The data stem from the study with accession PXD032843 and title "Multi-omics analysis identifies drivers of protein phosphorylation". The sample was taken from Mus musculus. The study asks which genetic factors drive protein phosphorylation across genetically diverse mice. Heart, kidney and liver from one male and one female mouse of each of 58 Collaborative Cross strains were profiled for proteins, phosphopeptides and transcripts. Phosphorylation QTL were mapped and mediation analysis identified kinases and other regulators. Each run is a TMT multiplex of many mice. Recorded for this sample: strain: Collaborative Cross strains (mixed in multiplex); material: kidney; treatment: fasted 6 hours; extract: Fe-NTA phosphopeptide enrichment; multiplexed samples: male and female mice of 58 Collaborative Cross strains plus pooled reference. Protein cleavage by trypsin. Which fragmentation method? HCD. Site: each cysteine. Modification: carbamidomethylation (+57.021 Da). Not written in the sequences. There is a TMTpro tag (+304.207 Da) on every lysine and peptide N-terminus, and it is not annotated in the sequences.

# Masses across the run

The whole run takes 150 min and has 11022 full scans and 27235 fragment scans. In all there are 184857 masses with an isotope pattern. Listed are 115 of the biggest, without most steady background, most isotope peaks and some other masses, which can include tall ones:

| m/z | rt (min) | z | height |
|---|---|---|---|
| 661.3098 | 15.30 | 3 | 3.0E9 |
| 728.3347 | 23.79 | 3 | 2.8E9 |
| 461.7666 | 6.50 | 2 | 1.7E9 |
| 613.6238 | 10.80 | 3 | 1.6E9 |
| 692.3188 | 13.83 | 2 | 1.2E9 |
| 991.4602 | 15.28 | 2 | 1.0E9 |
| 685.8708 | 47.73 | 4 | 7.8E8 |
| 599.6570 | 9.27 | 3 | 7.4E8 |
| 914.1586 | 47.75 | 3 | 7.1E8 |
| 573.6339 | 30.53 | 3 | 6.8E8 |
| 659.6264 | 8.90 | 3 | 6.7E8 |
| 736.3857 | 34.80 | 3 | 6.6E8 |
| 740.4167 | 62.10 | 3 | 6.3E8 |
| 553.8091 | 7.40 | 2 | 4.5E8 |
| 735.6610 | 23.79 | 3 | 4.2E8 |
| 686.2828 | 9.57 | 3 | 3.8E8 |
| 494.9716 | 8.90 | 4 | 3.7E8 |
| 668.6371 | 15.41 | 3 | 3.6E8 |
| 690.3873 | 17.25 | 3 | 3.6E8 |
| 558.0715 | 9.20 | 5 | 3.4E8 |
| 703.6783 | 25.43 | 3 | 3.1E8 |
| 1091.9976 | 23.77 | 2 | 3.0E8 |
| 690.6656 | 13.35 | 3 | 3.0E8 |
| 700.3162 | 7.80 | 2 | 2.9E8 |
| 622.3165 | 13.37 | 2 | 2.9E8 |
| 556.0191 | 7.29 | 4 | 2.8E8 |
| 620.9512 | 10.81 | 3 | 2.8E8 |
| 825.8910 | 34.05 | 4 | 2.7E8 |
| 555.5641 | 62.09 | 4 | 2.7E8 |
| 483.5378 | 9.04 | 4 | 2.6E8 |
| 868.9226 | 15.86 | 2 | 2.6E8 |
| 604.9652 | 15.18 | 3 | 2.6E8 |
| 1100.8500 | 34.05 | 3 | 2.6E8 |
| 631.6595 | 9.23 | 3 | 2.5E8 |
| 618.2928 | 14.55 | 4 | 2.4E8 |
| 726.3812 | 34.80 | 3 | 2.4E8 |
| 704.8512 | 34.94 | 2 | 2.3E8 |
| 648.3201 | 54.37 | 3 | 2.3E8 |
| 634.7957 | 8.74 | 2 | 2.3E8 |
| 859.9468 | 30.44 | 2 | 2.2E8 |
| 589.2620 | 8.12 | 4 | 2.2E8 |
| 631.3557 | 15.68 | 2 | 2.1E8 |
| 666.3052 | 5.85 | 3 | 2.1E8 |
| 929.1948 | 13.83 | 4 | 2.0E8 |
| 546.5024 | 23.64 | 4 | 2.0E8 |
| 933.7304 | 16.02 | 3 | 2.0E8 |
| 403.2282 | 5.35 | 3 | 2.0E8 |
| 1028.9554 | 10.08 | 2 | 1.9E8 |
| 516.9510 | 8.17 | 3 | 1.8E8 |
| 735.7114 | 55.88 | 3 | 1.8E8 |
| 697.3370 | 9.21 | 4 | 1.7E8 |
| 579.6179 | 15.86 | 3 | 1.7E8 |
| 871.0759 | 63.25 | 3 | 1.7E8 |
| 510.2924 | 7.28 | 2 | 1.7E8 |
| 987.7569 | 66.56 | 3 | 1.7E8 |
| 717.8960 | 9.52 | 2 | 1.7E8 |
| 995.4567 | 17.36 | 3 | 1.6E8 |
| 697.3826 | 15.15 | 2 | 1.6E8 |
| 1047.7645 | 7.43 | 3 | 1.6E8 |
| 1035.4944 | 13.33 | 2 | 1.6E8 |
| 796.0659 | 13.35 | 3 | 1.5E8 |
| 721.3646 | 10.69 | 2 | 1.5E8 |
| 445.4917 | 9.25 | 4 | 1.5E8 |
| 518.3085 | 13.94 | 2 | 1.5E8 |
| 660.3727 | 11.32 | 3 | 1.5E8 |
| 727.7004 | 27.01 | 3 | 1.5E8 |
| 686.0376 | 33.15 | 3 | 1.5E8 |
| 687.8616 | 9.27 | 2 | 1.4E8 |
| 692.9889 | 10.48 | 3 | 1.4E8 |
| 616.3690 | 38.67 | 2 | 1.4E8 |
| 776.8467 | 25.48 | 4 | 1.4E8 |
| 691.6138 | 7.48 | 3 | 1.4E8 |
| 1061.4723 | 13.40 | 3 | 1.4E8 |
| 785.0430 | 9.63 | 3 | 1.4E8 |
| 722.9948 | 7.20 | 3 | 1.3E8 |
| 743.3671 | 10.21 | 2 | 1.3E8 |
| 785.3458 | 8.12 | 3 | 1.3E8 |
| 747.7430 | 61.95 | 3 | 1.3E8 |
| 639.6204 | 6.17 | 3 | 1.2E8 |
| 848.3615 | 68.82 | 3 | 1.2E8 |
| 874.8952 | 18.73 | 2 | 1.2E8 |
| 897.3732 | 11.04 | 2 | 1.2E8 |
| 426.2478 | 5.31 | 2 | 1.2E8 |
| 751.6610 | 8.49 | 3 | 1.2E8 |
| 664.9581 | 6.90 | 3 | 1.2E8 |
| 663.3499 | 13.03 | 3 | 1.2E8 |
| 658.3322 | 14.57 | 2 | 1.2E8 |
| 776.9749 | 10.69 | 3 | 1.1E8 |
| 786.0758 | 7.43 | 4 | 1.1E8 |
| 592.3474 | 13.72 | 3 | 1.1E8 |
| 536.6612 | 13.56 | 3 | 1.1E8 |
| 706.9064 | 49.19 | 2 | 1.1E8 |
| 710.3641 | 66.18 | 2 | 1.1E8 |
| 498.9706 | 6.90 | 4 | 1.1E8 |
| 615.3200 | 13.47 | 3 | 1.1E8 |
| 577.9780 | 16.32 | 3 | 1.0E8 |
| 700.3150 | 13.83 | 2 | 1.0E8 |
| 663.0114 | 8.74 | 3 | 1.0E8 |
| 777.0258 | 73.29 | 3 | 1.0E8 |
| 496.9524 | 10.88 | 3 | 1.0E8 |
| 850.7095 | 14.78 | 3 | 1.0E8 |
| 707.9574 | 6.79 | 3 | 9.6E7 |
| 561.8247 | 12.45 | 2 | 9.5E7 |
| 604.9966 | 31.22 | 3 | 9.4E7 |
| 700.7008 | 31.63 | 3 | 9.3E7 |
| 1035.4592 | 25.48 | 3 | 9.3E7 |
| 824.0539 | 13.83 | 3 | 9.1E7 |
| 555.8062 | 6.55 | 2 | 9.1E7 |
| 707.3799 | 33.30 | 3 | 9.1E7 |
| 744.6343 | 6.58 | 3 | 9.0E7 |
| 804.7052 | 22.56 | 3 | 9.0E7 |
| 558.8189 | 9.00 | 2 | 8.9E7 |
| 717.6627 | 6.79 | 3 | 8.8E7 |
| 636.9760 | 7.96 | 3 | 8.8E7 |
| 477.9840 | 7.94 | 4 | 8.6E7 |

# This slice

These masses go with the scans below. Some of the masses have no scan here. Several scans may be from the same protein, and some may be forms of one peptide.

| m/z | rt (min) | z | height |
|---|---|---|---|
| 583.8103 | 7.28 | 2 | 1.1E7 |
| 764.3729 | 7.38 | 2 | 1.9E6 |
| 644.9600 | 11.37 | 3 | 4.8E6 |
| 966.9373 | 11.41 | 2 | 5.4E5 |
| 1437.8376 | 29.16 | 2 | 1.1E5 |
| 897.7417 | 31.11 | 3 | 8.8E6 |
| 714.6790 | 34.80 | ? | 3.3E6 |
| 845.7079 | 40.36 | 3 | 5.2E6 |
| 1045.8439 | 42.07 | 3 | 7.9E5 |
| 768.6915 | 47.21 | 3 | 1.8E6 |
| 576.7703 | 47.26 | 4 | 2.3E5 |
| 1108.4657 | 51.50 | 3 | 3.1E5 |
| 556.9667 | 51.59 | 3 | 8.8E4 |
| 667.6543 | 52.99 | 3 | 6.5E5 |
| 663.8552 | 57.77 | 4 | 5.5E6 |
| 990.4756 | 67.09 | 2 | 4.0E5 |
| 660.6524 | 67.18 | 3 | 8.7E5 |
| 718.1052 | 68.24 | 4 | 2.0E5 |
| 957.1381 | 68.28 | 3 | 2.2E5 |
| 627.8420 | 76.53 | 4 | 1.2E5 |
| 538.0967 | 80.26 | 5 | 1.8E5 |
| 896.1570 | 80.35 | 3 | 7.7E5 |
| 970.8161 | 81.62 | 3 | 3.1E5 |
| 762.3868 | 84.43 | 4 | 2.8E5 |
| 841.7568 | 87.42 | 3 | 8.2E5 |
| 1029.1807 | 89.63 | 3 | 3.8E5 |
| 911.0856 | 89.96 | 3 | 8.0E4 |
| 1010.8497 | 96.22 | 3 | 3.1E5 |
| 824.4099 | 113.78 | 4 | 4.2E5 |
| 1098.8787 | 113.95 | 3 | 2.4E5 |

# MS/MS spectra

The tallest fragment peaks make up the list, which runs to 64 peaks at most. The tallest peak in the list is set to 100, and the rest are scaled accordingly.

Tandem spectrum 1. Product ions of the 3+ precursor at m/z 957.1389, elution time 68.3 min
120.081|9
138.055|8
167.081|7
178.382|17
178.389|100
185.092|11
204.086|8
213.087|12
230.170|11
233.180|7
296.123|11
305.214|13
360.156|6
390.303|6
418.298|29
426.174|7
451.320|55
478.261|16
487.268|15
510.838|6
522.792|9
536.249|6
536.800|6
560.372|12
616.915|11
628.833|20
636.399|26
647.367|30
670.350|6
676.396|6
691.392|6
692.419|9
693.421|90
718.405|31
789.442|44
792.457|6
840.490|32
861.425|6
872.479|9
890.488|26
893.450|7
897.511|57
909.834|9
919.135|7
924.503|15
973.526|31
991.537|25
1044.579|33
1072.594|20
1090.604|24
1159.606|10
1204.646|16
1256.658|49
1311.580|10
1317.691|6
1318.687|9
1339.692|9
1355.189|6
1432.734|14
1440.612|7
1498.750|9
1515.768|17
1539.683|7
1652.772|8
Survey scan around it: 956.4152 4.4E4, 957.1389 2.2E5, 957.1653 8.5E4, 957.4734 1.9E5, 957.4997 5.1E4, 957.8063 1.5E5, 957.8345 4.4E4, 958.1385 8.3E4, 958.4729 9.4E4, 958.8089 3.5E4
Peak annotations:
120.08	Imm-F
185.09	internal PD-CO
213.09	internal PD
305.21	whole tag
360.16	internal PDF
390.30	a1
418.30	b1
451.32	y1
522.79	y7++
628.83	y9++
636.40	y3
647.37	b4
670.35	y10-H3PO4++
676.40	y4-NH3
693.42	y4
718.41	b5
789.44	b6
840.49	y5
872.48	b7-H2O
890.49	b7
897.51	y6
973.53	b8-H2O
991.54	b8
1044.58	y7
1072.59	b9-H2O
1090.60	b9
1159.61	y8
1204.65	b10
1256.66	y9
1318.69	b11
1339.69	y10-H3PO4
1432.73	b12
1515.77	b13-H3PO4
Top hit: IGGDAATTVNNNT[Phospho]PDFGFGGQK
How sure: 0.99

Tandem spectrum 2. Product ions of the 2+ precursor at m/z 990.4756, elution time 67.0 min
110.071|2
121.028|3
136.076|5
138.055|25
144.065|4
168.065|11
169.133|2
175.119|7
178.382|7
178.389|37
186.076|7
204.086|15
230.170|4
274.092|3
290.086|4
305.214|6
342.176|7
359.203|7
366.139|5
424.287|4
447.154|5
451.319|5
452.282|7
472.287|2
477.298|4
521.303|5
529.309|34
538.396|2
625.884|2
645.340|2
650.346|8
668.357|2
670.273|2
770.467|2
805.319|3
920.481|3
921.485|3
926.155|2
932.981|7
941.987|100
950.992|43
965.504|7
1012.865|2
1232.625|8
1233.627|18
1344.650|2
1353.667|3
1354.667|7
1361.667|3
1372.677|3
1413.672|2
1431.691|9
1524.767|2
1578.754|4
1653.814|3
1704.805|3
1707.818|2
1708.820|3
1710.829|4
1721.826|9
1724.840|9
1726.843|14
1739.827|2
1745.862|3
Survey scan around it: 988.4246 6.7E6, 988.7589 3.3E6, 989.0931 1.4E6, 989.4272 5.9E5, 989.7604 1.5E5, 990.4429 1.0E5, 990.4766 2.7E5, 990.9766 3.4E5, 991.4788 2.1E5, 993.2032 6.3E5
Peak annotations:
136.08	Imm-Y
175.12	y1
305.21	whole tag
342.18	y3-NH3
359.20	y3
424.29	a1
452.28	b1
472.29	y4
521.30	b2-H3PO4
529.31	y5
650.35	b3-H3PO4
920.48	y8
1232.63	y11
1344.65	y12-NH3
1353.67	b9-H3PO4
1361.67	y12
Top hit: FS[Phospho]EPNTYIDGLPSR
How sure: 0.98

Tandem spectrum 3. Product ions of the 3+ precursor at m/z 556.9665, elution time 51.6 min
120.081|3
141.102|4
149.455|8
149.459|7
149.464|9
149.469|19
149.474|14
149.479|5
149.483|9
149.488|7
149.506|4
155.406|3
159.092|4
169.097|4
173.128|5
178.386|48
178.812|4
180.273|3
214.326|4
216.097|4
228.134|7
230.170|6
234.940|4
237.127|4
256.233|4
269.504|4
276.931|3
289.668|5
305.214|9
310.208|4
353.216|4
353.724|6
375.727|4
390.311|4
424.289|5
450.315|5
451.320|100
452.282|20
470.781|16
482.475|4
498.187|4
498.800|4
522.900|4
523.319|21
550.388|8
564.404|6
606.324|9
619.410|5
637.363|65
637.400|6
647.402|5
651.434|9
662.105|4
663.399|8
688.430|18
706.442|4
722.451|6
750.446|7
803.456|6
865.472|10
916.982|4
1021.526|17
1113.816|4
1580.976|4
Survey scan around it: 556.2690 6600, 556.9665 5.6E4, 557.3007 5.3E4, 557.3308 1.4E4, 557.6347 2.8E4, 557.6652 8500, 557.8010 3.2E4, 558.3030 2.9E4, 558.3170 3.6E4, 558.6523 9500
Peak annotations:
120.08	Imm-F
228.13	internal NL
305.21	whole tag
310.21	y3-H3PO4++
353.72	y4-H3PO4++
424.29	a1
451.32	y1
452.28	b1
523.32	b2
550.39	y2
619.41	y3-H3PO4
637.36	b3
706.44	y4-H3PO4
722.45	a4
750.45	b4
865.47	b5
1021.53	b7-H3PO4
Top hit: FANLDSS[Phospho]VK
How sure: 0.70
Next best: FANLDS[Phospho]SVK, probability 0.30

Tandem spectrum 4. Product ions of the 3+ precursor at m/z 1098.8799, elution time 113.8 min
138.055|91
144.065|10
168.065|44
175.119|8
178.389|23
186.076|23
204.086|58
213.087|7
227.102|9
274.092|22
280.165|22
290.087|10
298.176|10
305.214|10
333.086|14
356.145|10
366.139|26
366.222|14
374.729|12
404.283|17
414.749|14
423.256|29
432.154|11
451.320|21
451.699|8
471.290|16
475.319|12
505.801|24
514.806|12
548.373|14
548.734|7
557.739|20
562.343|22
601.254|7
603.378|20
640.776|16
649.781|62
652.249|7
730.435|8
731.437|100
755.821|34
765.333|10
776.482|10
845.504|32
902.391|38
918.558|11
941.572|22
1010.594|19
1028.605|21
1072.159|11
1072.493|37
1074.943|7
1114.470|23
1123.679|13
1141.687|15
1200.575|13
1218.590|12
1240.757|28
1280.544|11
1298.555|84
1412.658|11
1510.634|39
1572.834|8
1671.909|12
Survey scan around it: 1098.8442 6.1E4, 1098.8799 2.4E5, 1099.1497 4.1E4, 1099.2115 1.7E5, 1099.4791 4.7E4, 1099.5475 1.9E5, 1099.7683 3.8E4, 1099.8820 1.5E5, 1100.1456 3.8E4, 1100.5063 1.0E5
Peak annotations:
175.12	y1
213.09	internal PD
280.17	internal PLS-H2O
298.18	internal PLS
305.21	whole tag
333.09	internal GCD
404.28	b1
432.15	internal VGCD
451.70	y6++
475.32	b2
548.73	y8-H2O++
557.74	y8++
601.25	y9++
603.38	b3
640.78	y10-H2O++
649.78	y10++
652.25	y4
731.44	b4
755.82	y12++
765.33	y5
902.39	y6
941.57	b6
1010.59	b7-H2O
1028.61	b7
1114.47	y8
1123.68	b8-H2O
1141.69	b8
1240.76	b9
1280.54	y10-H2O
1298.56	y10
1510.63	y12
1572.83	b12
1671.91	b13
Top hit: VAQQPLSLVGCDVLPDPSPDHLY[Phospho]SFR
How sure: 0.95

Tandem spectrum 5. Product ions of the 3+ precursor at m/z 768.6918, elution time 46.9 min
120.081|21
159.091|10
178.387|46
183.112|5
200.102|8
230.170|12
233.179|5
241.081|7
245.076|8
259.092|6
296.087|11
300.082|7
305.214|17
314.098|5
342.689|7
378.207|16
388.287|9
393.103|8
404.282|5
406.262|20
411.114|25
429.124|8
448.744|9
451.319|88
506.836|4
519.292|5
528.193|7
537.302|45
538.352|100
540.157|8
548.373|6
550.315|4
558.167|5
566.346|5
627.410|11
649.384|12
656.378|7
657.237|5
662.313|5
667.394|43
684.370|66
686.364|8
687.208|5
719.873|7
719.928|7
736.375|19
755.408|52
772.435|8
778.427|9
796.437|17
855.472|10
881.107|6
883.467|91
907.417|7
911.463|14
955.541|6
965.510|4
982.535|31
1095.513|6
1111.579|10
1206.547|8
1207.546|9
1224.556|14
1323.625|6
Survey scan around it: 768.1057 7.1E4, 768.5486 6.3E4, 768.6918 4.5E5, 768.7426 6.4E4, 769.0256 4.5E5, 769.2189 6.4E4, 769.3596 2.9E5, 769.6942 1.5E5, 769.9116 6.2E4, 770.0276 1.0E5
Peak annotations:
120.08	Imm-F
200.10	internal AQ
241.08	internal EE-H2O
245.08	internal DE
259.09	internal EE
305.21	whole tag
406.26	b1
451.32	y1
519.29	b2-H2O
537.30	b2
538.35	y2
649.38	y3-H2O
656.38	a3
662.31	y9-H3PO4++
667.39	y3
684.37	b3
755.41	b4
778.43	y4-H2O
796.44	y4
855.47	a5
883.47	b5
911.46	y5
965.51	b6-NH3
982.54	b6
1095.51	y7-H3PO4
1111.58	b7
1224.56	y8-H3PO4
1323.63	y9-H3PO4
Top hit: TMFAQVES[Phospho]DDEESK
How sure: 0.99

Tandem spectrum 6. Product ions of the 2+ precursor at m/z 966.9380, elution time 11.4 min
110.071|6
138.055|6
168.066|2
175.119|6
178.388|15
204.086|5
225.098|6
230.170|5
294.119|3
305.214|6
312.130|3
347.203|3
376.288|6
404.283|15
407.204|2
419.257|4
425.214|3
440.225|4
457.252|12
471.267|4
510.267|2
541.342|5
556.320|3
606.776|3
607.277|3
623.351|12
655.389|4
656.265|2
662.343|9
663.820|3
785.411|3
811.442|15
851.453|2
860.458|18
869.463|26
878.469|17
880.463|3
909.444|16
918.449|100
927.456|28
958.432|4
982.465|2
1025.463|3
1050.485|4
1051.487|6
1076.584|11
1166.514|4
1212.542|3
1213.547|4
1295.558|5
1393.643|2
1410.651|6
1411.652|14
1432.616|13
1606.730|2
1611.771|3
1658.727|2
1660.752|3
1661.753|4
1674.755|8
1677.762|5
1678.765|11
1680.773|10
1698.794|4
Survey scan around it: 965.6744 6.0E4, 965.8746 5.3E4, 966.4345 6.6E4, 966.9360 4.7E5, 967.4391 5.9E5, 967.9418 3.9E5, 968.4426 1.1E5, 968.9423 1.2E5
Peak annotations:
110.07	Imm-H
175.12	y1
305.21	whole tag
347.20	y3
376.29	a1
404.28	b1
510.27	y4
541.34	b2
606.78	b8-H3PO4++
607.28	b8-H3PO4++ 13C
623.35	y5
785.41	b4
958.43	p-NH3++
1050.49	y9-H3PO4
1212.54	b8-H3PO4
1213.55	b8-H3PO4 13C
Top hit: VHEDS[Phospho]ENDLYATR
How sure: 0.90

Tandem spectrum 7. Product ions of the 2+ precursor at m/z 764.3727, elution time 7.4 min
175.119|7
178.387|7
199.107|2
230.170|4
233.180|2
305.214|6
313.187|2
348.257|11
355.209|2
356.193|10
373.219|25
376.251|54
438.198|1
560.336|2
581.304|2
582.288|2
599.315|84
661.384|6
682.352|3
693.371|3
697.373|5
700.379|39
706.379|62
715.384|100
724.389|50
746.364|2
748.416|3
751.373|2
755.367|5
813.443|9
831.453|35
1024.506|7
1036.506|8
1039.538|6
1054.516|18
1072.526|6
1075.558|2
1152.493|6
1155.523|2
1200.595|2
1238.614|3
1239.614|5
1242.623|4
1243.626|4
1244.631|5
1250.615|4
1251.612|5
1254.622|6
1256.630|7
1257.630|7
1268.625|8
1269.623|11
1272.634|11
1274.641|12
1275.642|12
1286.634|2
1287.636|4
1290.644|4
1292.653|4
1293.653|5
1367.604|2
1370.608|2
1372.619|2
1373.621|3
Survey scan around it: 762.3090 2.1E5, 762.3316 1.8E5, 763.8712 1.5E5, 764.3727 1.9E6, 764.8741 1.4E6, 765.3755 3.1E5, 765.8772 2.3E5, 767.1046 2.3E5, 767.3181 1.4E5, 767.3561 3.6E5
Peak annotations:
175.12	y1
199.11	internal PT
305.21	whole tag
348.26	a1
355.21	y3-H2O
356.19	y3-NH3
373.22	y3
376.25	b1
560.34	b3
581.30	y5-H2O
582.29	y5-NH3
599.32	y5
661.38	b4
682.35	y6-H3PO4
715.38	p-H3PO4++
748.42	b5
755.37	p-H2O++
831.45	b6-H3PO4
1054.52	y10-H3PO4
1152.49	y10
1155.52	b8
Top hit: APSTST[Phospho]PEPTR
How sure: 0.90
Next best: APSTS[Phospho]TPEPTR, probability 0.05

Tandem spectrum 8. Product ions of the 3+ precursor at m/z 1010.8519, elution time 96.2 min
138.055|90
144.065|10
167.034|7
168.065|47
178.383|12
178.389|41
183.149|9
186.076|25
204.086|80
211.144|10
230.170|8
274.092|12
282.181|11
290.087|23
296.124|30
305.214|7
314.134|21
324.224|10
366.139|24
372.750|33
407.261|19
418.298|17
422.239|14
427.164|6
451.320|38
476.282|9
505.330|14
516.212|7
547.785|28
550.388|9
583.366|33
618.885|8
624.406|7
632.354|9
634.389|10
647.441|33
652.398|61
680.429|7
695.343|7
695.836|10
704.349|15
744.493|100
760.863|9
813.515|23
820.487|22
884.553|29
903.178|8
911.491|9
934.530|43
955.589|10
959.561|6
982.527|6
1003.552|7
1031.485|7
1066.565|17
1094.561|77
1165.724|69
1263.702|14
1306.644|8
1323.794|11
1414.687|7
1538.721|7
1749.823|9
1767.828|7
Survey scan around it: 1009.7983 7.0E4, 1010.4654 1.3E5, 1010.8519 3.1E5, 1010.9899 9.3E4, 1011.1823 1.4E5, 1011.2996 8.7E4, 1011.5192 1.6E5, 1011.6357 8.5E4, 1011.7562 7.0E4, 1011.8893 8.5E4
Peak annotations:
183.15	internal PI-CO
211.14	internal PI
282.18	internal API
296.12	internal PDT-H2O
305.21	whole tag
314.13	internal PDT
324.22	y3++
372.75	y4++
407.26	y5-H3PO4++
418.30	b1
451.32	y1
505.33	b2
516.21	internal PDTMA
550.39	y2
583.37	y9-H3PO4++
618.89	y10-H3PO4++
624.41	a3
632.35	y9++
634.39	b3-H2O
647.44	y3
652.40	b3
744.49	y4
813.52	y5-H3PO4
820.49	b5
884.55	y6-H3PO4
911.49	y5
934.53	b6
955.59	y7-H3PO4
982.53	y6
1066.57	a7
1094.56	b7
1165.72	y9-H3PO4
1263.70	y9
1306.64	b9
1323.79	y11-H3PO4
1538.72	b11
1749.82	b14-H2O
1767.83	b14
Top hit: ISFPANCPDTMASAPIAAS[Phospho]PPVK
How sure: 0.99

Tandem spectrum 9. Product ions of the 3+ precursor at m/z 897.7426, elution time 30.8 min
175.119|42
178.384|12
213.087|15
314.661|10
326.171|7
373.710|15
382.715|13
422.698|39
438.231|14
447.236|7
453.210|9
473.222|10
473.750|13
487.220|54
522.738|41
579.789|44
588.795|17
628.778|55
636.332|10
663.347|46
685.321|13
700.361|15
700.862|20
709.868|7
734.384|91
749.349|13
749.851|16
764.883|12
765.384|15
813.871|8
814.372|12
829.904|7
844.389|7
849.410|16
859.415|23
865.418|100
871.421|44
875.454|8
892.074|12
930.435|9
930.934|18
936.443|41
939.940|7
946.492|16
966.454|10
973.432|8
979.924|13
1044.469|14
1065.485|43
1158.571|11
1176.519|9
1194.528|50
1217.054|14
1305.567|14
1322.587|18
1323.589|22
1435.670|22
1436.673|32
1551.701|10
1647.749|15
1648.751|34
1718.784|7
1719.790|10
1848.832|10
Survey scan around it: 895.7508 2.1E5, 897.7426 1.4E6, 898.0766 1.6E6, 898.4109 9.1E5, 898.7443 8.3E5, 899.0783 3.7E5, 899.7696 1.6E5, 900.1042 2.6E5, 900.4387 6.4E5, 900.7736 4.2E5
Peak annotations:
175.12	y1
213.09	internal PD
314.66	b2++
326.17	internal PDL
373.71	b4-H3PO4++
422.70	b4++
438.23	b5-H3PO4++
453.21	y3
473.75	b6-H3PO4++
487.22	b5++
522.74	b6++
579.79	b8-H3PO4++
628.78	b8++
636.33	b9-H3PO4++
663.35	y5
685.32	b9++
700.36	b10-H3PO4++
700.86	b10-H3PO4++ 13C
734.38	y6
749.35	b10++
749.85	b10++ 13C
764.88	b11-H3PO4++
765.38	b11-H3PO4++ 13C
813.87	b11++
814.37	b11++ 13C
844.39	b4
849.41	y7
875.45	b5-H3PO4
892.07	p-NH3+++
930.44	b14-H3PO4++
930.93	b14-H3PO4++ 13C
936.44	y8
946.49	b6-H3PO4
973.43	b5
1044.47	b6
1065.49	y9
1158.57	b8-H3PO4
1176.52	y10-H2O
1194.53	y10
1305.57	y11-NH3
1322.59	y11
1323.59	y11 13C
1435.67	y12
1436.67	y12 13C
1647.75	y14
1718.78	y15
1719.79	y15 13C
Top hit: RS[Phospho]TDEAPDLQEESDAPLYDR
How sure: 0.85
Next best: RST[Phospho]DEAPDLQEESDAPLYDR, probability 0.10

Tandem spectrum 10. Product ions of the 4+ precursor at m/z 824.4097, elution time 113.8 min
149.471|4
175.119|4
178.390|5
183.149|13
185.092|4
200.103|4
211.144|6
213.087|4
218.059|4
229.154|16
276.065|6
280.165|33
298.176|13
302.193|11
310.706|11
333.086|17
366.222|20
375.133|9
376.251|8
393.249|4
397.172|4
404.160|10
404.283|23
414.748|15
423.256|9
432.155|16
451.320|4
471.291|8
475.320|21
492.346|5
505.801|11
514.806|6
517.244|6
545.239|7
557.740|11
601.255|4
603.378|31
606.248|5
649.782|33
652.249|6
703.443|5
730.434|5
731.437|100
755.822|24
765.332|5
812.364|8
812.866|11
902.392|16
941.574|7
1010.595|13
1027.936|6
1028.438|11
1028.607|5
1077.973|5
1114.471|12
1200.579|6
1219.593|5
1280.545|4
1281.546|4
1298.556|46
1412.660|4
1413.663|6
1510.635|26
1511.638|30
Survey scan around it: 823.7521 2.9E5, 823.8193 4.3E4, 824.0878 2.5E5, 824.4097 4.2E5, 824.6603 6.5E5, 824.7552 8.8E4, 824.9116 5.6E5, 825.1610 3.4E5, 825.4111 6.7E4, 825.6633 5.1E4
The same neutral mass as scan 4, at another charge and at about the same time. Shared peaks include scan 4's y6, y8, y8++, y9++, y10, y10++, y12 and y12++.
Peak annotations:
175.12	y1
183.15	internal PL-CO
185.09	internal PS
200.10	internal AQ
211.14	internal PL
213.09	internal PD
218.06	internal GC
276.07	internal CD
280.17	internal PLS-H2O
298.18	internal PLS
333.09	internal GCD
375.13	internal CDV
397.17	internal PDPS
404.28	b1
432.16	internal VGCD
475.32	b2
557.74	y8++
601.26	y9++
603.38	b3
649.78	y10++
652.25	y4
703.44	a4
731.44	b4
755.82	y12++
765.33	y5
812.36	y13++
812.87	y13++ 13C
902.39	y6
941.57	b6
1010.60	b7-H2O
1027.94	y17++
1028.44	y17++ 13C
1028.61	b7
1114.47	y8
1280.55	y10-H2O
1281.55	y10-H2O 13C
1298.56	y10
1510.64	y12
1511.64	y12 13C
Top hit: VAQQPLSLVGCDVLPDPSPDHLY[Phospho]SFR
How sure: 0.99

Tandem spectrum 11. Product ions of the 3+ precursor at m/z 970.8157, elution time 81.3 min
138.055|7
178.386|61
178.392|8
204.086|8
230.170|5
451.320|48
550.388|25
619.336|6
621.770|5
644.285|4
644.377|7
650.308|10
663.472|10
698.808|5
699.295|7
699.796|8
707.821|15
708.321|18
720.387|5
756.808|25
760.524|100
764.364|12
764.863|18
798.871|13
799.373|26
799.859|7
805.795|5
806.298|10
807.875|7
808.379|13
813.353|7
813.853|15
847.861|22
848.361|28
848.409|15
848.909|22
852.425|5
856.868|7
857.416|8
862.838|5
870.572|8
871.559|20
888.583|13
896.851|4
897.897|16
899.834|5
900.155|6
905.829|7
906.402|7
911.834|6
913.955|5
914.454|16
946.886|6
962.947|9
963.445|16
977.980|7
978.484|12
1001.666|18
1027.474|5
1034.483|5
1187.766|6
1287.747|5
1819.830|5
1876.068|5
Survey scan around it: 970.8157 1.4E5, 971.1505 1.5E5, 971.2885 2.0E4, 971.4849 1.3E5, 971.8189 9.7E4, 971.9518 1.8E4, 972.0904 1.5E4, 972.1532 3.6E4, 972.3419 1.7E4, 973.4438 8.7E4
Peak annotations:
451.32	y1
550.39	y2
663.47	y3
699.30	b11-H3PO4++
699.80	b11-H3PO4++ 13C
720.39	b5-H3PO4
756.81	b12-H3PO4++
760.52	y4
805.80	b12++
813.35	b13-H3PO4++
856.87	b14-H3PO4++
871.56	y5-NH3
888.58	y5
896.85	b14-H2O++
906.40	b15-H3PO4++
962.95	b16-H3PO4++
963.45	b16-H3PO4++ 13C
1001.67	y6
1187.77	y8
Top hit: STSS[Phospho]AMGGS[Phospho]HQDLSVIQPIVK
How sure: 0.30
Next best: STS[Phospho]SAMGGS[Phospho]HQDLSVIQPIVK, probability 0.30; S[Phospho]TSSAMGGS[Phospho]HQDLSVIQPIVK, probability 0.15; ST[Phospho]SSAMGGS[Phospho]HQDLSVIQPIVK, probability 0.10

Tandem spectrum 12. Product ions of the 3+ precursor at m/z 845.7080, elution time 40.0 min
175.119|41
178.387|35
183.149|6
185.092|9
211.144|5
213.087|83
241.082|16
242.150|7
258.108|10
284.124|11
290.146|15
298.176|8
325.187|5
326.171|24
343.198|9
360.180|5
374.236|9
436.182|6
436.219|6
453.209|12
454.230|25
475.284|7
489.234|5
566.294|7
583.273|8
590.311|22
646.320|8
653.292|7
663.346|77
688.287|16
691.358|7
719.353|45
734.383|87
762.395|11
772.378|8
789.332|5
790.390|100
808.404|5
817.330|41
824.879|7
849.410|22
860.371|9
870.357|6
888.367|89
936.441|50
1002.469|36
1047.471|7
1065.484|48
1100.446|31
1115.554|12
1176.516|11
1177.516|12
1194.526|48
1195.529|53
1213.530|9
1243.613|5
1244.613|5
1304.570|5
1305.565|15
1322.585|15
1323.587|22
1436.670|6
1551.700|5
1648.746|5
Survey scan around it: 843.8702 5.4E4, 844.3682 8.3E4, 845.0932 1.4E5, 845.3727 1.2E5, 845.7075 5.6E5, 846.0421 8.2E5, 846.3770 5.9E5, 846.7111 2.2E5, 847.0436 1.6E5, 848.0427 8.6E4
Compared with scan 9, this peptide measures about 156.10 Da lighter. Shared peaks include scan 9's y3, y5, y6, y7, y8, y9, y10 and y11. Shifted by that mass: scan 9's b4 to 688.29 (b3 here), b5 to 817.33 (b4 here), b6 to 888.37 (b5 here).
Peak annotations:
175.12	y1
183.15	internal PL-CO
185.09	internal PD-CO
211.14	internal PL
213.09	internal PD
242.15	internal LQ
258.11	internal QE
284.12	internal APD
290.15	y2
326.17	internal PDL
436.18	y3-NH3
453.21	y3
454.23	internal PDLQ
475.28	b2-H3PO4
489.23	internal PLYD
566.29	y4
583.27	internal PDLQE
590.31	b3-H3PO4
646.32	y5-NH3
663.35	y5
688.29	b3
719.35	b4-H3PO4
734.38	y6
789.33	a4
790.39	b5-H3PO4
817.33	b4
849.41	y7
860.37	a5
870.36	b5-H2O
888.37	b5
936.44	y8
1002.47	b7-H3PO4
1047.47	y9-H2O
1065.48	y9
1100.45	b7
1115.55	b8-H3PO4
1176.52	y10-H2O
1177.52	y10-H2O 13C
1194.53	y10
1195.53	b8-H2O
1213.53	b8
1243.61	b9-H3PO4
1244.61	b9-H3PO4 13C
1304.57	y11-H2O
1305.57	y11-NH3
1322.59	y11
1323.59	b9-H2O
Top hit: S[Phospho]TDEAPDLQEESDAPLYDR
How sure: 0.75
Next best: ST[Phospho]DEAPDLQEESDAPLYDR, probability 0.20

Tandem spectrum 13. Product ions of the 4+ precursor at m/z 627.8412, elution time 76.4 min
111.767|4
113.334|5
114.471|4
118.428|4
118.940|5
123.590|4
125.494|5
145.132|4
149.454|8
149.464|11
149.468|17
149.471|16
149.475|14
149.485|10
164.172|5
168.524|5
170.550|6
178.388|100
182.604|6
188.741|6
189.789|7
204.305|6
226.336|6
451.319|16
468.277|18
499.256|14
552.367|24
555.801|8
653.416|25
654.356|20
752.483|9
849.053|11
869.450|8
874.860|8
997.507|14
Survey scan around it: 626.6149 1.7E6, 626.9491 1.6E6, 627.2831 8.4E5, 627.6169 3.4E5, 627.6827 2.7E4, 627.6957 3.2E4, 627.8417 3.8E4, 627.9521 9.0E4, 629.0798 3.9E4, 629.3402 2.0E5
Peak annotations:
451.32	y1
468.28	b1
499.26	internal QQIE
552.37	y2
653.42	y3
654.36	b2
752.48	y4
869.45	b4
997.51	b5
Top hit: YWSQQIEESTTVVTTK
How sure: 0.99

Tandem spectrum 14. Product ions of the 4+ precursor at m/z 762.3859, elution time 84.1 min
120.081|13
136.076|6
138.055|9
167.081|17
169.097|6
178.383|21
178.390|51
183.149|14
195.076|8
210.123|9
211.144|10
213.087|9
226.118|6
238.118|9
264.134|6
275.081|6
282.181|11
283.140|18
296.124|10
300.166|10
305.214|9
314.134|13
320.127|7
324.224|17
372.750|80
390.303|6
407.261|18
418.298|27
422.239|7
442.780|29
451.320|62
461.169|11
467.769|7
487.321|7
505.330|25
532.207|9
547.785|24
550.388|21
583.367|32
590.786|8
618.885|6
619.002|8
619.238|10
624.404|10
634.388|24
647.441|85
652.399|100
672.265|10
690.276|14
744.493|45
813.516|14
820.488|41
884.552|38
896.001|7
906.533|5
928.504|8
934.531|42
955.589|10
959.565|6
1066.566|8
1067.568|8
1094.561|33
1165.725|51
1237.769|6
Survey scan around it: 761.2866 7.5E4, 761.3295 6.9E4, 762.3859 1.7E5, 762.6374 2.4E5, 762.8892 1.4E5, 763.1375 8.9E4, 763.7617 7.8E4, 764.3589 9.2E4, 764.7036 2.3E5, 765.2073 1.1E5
Compared with scan 8, the neutral mass is about 15.98 Da heavier. Recurring here: scan 8's b6, b7, y1, y2, y3, y3++, y4 and y4++.
Peak annotations:
120.08	Imm-F
169.10	internal PA
183.15	internal PI-CO
211.14	internal PI
213.09	internal PD
275.08	internal NC
282.18	internal API
283.14	internal PAN
296.12	internal PDT-H2O
305.21	whole tag
314.13	internal PDT
320.13	internal TM[Oxidation]A
324.22	y3++
372.75	y4++
390.30	a1
407.26	y5-H3PO4++
418.30	b1
442.78	y6-H3PO4++
451.32	y1
461.17	internal PDTM[Oxidation]
487.32	b2-H2O
505.33	b2
532.21	internal PDTM[Oxidation]A
550.39	y2
583.37	y9-H3PO4++
618.89	y10-H3PO4++
619.24	internal PDTM[Oxidation]AS
624.40	a3
634.39	b3-H2O
647.44	y3
652.40	b3
744.49	y4
813.52	y5-H3PO4
820.49	b5
884.55	y6-H3PO4
906.53	a6
934.53	b6
955.59	y7-H3PO4
1066.57	a7
1067.57	a7 13C
1094.56	b7
1165.73	y9-H3PO4
Top hit: ISFPANCPDTM[Oxidation]ASAPIAAS[Phospho]PPVK
How sure: 0.99

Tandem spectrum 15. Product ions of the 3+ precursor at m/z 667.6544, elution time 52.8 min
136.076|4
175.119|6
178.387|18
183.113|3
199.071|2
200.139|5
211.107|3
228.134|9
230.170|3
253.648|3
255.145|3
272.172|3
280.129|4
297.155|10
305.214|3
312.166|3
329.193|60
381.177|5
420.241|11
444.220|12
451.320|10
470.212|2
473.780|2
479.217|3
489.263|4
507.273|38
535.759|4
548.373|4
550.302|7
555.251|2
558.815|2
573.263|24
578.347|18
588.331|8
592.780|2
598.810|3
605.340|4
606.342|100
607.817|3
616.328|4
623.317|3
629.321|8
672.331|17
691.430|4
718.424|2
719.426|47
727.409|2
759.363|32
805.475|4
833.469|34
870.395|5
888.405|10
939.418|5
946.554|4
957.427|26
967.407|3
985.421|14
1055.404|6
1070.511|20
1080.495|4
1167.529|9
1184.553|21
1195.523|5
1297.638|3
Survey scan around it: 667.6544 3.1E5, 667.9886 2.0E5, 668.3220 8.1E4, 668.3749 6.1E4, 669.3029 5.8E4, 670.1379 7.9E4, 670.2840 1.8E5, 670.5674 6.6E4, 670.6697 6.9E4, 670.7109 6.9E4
Peak annotations:
175.12	y1
200.14	internal IN-CO
228.13	internal IN
255.15	y2-NH3
272.17	y2
305.21	whole tag
312.17	y3-NH3
329.19	y3
420.24	b1
444.22	y4
479.22	y9-H3PO4++
489.26	b2-H2O
507.27	b2
535.76	y10-H3PO4++
555.25	y5-H2O
573.26	y5
578.35	a3
588.33	b3-H2O
592.78	y11-H3PO4++
606.34	b3
672.33	y6
691.43	a4
719.43	b4
759.36	y7
805.48	a5
833.47	b5
870.40	y8-H2O
888.41	y8
946.55	b6
957.43	y9-H3PO4
1055.40	y9
1070.51	y10-H3PO4
1184.55	y11-H3PO4
1297.64	y12-H3PO4
Top hit: DSVINLS[Phospho]ESVEDGPR
How sure: 0.99

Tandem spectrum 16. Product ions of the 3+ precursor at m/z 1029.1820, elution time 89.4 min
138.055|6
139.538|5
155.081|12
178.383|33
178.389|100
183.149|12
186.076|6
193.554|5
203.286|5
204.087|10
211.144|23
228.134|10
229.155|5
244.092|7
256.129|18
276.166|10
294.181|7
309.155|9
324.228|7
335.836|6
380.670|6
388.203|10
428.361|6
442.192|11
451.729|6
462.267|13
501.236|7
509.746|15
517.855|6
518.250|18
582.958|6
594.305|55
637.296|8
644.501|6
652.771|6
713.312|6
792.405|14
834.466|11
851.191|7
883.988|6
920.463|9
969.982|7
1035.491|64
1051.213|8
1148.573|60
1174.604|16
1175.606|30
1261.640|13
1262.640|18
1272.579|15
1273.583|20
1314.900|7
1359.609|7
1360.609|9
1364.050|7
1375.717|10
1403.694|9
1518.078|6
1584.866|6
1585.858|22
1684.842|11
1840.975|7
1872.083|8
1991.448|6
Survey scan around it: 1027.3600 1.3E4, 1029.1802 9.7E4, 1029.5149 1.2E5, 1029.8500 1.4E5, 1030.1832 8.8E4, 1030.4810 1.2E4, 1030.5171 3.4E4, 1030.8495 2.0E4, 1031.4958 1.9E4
Peak annotations:
256.13	internal PGT
276.17	y2
324.23	internal PLL
442.19	internal DPTQ
462.27	y4
501.24	y9++
594.31	b3
792.41	b5
834.47	y8
920.46	b6
1035.49	b7
1148.57	b8
1174.60	y12-H3PO4
1261.64	y13-H3PO4
1262.64	y13-H3PO4 13C
1272.58	y12
1273.58	y12 13C
1359.61	y13
1360.61	y13 13C
1375.72	a11
1403.69	b11
1584.87	y16-H3PO4
Top hit: SSDPTQDLPGTPLLSPSSS[Phospho]TSALSVTR
How sure: 0.40
Next best: SSDPTQDLPGTPLLSPSS[Phospho]STSALSVTR, probability 0.35; SSDPTQDLPGTPLLSPS[Phospho]SSTSALSVTR, probability 0.20

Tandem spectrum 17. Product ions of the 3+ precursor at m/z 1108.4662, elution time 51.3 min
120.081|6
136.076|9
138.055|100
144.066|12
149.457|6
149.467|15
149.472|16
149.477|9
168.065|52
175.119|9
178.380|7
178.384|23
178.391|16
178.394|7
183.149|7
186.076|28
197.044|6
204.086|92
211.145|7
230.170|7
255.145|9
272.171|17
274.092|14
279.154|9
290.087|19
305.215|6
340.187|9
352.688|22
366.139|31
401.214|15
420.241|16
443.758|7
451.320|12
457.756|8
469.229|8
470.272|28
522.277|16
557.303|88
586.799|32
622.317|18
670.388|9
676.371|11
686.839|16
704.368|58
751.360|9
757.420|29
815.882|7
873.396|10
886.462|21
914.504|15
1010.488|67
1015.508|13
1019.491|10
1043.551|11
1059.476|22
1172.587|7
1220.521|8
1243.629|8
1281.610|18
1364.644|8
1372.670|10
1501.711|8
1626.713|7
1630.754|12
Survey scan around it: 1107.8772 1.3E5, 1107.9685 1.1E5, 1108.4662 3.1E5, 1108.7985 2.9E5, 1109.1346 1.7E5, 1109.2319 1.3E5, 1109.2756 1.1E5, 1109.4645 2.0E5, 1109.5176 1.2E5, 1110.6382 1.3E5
Peak annotations:
120.08	Imm-F
175.12	y1
183.15	internal PI-CO
211.15	internal PI
255.15	y2-NH3
272.17	y2
279.15	b2++
305.22	whole tag
340.19	internal PIE
352.69	b3++
401.21	b4++
420.24	b1
457.76	b5++
469.23	internal PIEE
470.27	y4
522.28	b6++
557.30	b2
586.80	b7++
622.32	b8++
670.39	y6
676.37	a3
686.84	b9++
704.37	b3
751.36	b10++
757.42	y7
815.88	b11++
873.40	b12++
886.46	y8
914.50	b5
1015.51	y9
1043.55	b6
1172.59	b7
1243.63	b8
1372.67	b9
1501.71	b10
1630.75	b11
Top hit: DHFPIEEAEEEDTS[Phospho]S[Phospho]QEESISPTPR
How sure: 0.60
Next best: DHFPIEEAEEEDT[Phospho]SS[Phospho]QEESISPTPR, probability 0.20; DHFPIEEAEEEDT[Phospho]S[Phospho]SQEESISPTPR, probability 0.15

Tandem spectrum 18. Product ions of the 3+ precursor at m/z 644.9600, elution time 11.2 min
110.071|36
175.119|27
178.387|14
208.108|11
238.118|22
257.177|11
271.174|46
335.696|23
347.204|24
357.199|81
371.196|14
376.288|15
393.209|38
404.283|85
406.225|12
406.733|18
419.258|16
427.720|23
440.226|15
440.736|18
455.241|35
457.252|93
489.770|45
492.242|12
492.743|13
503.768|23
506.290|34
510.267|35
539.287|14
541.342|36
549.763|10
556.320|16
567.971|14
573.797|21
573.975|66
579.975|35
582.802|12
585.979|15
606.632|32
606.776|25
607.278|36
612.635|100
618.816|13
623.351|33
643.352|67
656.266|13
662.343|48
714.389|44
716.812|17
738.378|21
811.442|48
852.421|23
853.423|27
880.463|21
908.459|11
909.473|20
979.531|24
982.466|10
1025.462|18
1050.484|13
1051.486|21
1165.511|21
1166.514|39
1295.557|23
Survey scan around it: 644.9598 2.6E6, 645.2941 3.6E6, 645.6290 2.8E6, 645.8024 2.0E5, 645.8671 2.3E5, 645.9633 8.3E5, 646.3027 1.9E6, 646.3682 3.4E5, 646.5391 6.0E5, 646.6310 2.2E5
The same neutral mass as scan 6, in a different charge state and at about the same time. Recurring here: that scan's b1, b2, y1, y3, y4 and y5.
Peak annotations:
110.07	Imm-H
175.12	y1
271.17	b2++
335.70	b3++
347.20	y3
376.29	a1
393.21	b4++
404.28	b1
427.72	b5-H3PO4++
510.27	y4
541.34	b2
606.78	b8-H3PO4++
607.28	b8-H3PO4++ 13C
623.35	y5
738.38	y6
852.42	y7
1050.48	y9-H3PO4
1165.51	y10-H3PO4
Top hit: VHEDS[Phospho]ENDLYATR
How sure: 0.99

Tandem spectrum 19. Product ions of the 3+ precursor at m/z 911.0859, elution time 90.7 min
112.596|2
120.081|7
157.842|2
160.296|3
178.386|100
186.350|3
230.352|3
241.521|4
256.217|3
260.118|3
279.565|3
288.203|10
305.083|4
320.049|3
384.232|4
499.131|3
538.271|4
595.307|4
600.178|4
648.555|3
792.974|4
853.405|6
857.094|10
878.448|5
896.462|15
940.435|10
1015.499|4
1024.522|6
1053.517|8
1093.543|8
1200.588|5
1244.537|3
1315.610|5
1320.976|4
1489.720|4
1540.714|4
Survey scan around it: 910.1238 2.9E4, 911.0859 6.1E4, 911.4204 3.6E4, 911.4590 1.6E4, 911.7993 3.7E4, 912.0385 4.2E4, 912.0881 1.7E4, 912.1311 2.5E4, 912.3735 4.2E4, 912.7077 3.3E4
Peak annotations:
120.08	Imm-F
288.20	y2
853.41	y7
896.46	b7
940.44	y8
1024.52	b8
1053.52	y9
1093.54	b9-H3PO4
1200.59	y10
1315.61	y11
1540.71	y13
Top hit: SSSGSSVQS[Phospho]PQDFLSFTDSDLR
How sure: 0.90

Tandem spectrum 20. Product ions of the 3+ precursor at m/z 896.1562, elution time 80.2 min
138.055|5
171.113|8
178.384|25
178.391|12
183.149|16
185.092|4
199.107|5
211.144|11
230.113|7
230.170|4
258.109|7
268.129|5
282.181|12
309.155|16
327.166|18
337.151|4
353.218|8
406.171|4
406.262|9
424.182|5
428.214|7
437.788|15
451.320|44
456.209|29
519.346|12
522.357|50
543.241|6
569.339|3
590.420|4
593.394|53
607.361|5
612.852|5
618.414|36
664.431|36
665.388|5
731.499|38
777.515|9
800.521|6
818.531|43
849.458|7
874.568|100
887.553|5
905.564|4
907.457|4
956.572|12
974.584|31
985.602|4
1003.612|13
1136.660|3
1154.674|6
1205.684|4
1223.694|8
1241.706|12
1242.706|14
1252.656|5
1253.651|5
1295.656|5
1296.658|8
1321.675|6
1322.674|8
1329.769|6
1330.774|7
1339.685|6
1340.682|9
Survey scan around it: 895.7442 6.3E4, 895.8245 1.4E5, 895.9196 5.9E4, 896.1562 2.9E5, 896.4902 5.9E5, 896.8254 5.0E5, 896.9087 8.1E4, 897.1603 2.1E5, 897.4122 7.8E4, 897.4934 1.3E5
Peak annotations:
171.11	internal PT-CO
183.15	internal PL-CO
185.09	internal SP
199.11	internal PT
211.14	internal PL
230.11	internal TQ
258.11	internal QE
282.18	internal PLA
309.16	internal PTQ-H2O
327.17	internal PTQ
353.22	internal PLAA
406.26	b1
437.79	y6++
451.32	y1
456.21	internal PTQE
519.35	b2
522.36	y2
590.42	a3
593.39	y3
618.41	b3
664.43	y4
665.39	y10++
731.50	b4
777.52	y5
800.52	b5-H2O
818.53	b5
874.57	y6
887.55	b6-H2O
905.56	b6
974.58	b7-H3PO4
985.60	y7-H2O
1003.61	y7
1252.66	b9-H2O
1253.65	b9-H2O 13C
1329.77	y10
1330.77	y10 13C
1339.69	b10-H2O
1340.68	b10-H2O 13C
Top hit: TLVLSSS[Phospho]PTSPTQEPLAAAK
How sure: 0.95

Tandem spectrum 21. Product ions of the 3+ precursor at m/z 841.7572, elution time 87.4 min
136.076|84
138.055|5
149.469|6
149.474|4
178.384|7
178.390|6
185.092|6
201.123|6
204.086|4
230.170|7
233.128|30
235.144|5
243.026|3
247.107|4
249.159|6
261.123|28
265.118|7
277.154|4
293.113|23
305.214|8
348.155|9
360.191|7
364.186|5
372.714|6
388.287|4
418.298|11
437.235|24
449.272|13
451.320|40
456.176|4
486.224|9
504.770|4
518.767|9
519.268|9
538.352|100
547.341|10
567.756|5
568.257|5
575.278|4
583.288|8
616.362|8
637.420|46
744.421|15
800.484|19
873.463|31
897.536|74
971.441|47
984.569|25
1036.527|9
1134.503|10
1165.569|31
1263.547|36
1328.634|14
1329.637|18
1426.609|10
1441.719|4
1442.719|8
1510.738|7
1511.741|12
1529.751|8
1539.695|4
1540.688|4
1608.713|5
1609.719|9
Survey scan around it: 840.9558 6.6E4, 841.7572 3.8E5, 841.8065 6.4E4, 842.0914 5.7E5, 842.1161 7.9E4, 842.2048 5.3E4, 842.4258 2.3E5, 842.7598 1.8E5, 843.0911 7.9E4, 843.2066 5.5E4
Peak annotations:
136.08	Imm-Y
185.09	internal SP
201.12	internal LS
233.13	internal PY-CO
249.16	internal YL-CO
261.12	internal PY
265.12	internal EY-CO
277.15	internal YL
293.11	internal EY
305.21	whole tag
348.16	internal SPY
360.19	internal PYV
364.19	internal YLS
418.30	b1
449.27	y5++
451.32	y1
456.18	internal YEY
538.35	y2
547.34	b2
616.36	b3-H3PO4
637.42	y3
744.42	b4-H3PO4
800.48	y4
873.46	b5-H3PO4
897.54	y5
971.44	b5
984.57	y6
1036.53	b6-H3PO4
1134.50	b6
1165.57	b7-H3PO4
1263.55	b7
1328.63	b8-H3PO4
1329.64	b8-H3PO4 13C
1426.61	b8
1441.72	b9-H3PO4
1539.70	b9
1540.69	b9 13C
1608.71	b10-H2O
1609.72	b10-H2O 13C
Top hit: LES[Phospho]QEYEYLSPYVSK
How sure: 0.99

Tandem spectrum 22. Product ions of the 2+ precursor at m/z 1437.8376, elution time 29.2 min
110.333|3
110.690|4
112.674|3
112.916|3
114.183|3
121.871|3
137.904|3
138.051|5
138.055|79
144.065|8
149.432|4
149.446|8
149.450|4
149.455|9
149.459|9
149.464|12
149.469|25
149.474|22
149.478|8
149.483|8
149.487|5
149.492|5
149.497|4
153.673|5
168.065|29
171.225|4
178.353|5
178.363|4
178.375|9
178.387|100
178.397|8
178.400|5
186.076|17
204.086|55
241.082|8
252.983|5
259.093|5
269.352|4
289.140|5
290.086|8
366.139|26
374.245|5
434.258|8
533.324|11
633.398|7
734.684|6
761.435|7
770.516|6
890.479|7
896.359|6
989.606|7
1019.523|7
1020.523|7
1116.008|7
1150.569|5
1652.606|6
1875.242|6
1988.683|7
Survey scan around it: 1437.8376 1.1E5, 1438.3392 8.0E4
Peak annotations: none
Top hit: not identified

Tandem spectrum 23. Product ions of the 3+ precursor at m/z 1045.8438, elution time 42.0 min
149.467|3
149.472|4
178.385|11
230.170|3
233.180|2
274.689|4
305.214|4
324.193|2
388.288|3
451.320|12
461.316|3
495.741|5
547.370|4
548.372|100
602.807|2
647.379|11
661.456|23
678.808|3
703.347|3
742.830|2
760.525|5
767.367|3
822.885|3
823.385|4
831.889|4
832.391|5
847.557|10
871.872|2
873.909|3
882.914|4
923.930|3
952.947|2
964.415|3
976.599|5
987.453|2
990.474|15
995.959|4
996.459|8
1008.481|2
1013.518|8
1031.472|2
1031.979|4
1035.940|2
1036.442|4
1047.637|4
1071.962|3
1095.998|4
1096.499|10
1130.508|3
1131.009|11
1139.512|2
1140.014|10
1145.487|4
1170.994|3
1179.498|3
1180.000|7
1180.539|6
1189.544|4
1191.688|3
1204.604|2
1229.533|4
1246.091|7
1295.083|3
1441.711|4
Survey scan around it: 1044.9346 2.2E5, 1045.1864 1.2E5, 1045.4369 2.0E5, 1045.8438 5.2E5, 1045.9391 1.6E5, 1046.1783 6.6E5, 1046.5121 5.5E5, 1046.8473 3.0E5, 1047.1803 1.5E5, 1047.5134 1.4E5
Peak annotations:
274.69	y2++
305.21	whole tag
324.19	b3++
451.32	y1
461.32	b1
495.74	b6-H2O++
548.37	y2
602.81	b8++
647.38	b3
661.46	y3
760.53	y4
767.37	b11++
822.89	b12-H2O++
823.39	b12-H2O++ 13C
831.89	b12++
832.39	b12++ 13C
847.56	y5
923.93	b14-H3PO4++
964.42	b14-NH3++
976.60	y6
990.47	b6-H2O
995.96	b16-H3PO4++
996.46	b16-H3PO4++ 13C
1008.48	b6
1031.47	b17-H3PO4++
1031.98	b17-H3PO4++ 13C
1035.94	b16-H2O++
1036.44	b16-NH3++
1047.64	y7
1071.96	b17-NH3++
1096.00	b18-H3PO4++
1096.50	b18-H3PO4++ 13C
1139.51	b19-H3PO4++
1179.50	b19-H2O++
1180.00	b19-H2O++ 13C
1191.69	y9
1204.60	b8
1229.53	b20-NH3++
Top hit: RADNCSPVAEEETT[Phospho]GSAESVLPK
How sure: 0.50
Next best: RADNCSPVAEEET[Phospho]TGSAESVLPK, probability 0.30; RADNCS[Phospho]PVAEEETTGSAESVLPK, probability 0.15

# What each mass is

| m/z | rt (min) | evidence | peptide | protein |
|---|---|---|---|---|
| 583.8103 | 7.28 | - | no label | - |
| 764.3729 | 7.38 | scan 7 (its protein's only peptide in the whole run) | APSTST[Phospho]PEPTR (site uncertain) | Enah (rests on one peptide) |
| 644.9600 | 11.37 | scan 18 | VHEDS[Phospho]ENDLYATR | Clic5 |
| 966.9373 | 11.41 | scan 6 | VHEDS[Phospho]ENDLYATR | Clic5 |
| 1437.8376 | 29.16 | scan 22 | no label | - |
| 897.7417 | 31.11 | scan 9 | RS[Phospho]TDEAPDLQEESDAPLYDR (site uncertain) | Clic5 |
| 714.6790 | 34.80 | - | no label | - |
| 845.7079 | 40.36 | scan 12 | S[Phospho]TDEAPDLQEESDAPLYDR (site uncertain) | Clic5 |
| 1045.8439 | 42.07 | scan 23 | RADNCSPVAEEETT[Phospho]GSAESVLPK (site uncertain) | Tanc1 |
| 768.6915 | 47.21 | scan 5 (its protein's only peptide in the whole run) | TMFAQVES[Phospho]DDEESK | Wdr70 (rests on one peptide) |
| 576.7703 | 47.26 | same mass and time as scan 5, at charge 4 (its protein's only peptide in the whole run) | TMFAQVES[Phospho]DDEESK | Wdr70 (rests on one peptide) |
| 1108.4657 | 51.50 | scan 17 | DHFPIEEAEEEDTS[Phospho]S[Phospho]QEESISPTPR (site uncertain) | Tanc1 |
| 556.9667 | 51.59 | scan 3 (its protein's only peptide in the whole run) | FANLDSS[Phospho]VK (site uncertain) | Rgl1 (rests on one peptide) |
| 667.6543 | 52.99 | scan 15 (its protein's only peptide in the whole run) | DSVINLS[Phospho]ESVEDGPR | Man2a1 (rests on one peptide) |
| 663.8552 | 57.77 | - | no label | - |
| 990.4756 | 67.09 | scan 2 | FS[Phospho]EPNTYIDGLPSR | Afap1l2 |
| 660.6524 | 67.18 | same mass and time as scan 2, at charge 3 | FS[Phospho]EPNTYIDGLPSR | Afap1l2 |
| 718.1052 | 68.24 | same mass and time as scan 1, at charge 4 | IGGDAATTVNNNT[Phospho]PDFGFGGQK | Khsrp |
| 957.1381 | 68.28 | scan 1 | IGGDAATTVNNNT[Phospho]PDFGFGGQK | Khsrp |
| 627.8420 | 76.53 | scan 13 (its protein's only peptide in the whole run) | YWSQQIEESTTVVTTK | Krt18 (or a close relative) (rests on one peptide) |
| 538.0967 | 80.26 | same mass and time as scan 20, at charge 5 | TLVLSSS[Phospho]PTSPTQEPLAAAK | Rab3ip |
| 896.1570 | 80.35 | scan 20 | TLVLSSS[Phospho]PTSPTQEPLAAAK | Rab3ip |
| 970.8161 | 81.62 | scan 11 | STSS[Phospho]AMGGS[Phospho]HQDLSVIQPIVK (site uncertain) | Rab3ip |
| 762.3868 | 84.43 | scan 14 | ISFPANCPDTM[Oxidation]ASAPIAAS[Phospho]PPVK | Afap1l2 |
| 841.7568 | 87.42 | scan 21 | LES[Phospho]QEYEYLSPYVSK | Clic5 |
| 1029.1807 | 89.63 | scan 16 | SSDPTQDLPGTPLLSPSSS[Phospho]TSALSVTR (site uncertain) | Tanc1 |
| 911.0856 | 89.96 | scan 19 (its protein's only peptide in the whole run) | SSSGSSVQS[Phospho]PQDFLSFTDSDLR | Mllt10 (rests on one peptide) |
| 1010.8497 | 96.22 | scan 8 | ISFPANCPDTMASAPIAAS[Phospho]PPVK | Afap1l2 |
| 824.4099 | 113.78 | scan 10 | VAQQPLSLVGCDVLPDPSPDHLY[Phospho]SFR | Afap1l2 |
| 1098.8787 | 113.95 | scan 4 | VAQQPLSLVGCDVLPDPSPDHLY[Phospho]SFR | Afap1l2 |

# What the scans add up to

- Scans 2, 4, 8, 10 and 14: 3 peptides of Actin filament-associated protein 1-like 2 (Afap1l2, Q5DTU0). These scans cover residues 391-416, 483-496 and 627-649 of its 825 residues.
- Scans 6, 9, 12, 18 and 21: 4 peptides of Chloride intracellular channel protein (Clic5, A0A668KLB7). These scans cover residues 15-62 of its 485 residues.
- Scans 11 and 20: 2 peptides of Rab-3A-interacting protein (Rab3ip, Q68EF0). These scans cover residues 209-228 and 240-260 of its 428 residues.
- Scans 16, 17 and 23: 3 peptides of Protein TANC1 (Tanc1, Q0VGY8). These scans cover residues 262-284, 448-474 and 1449-1473 of its 1856 residues.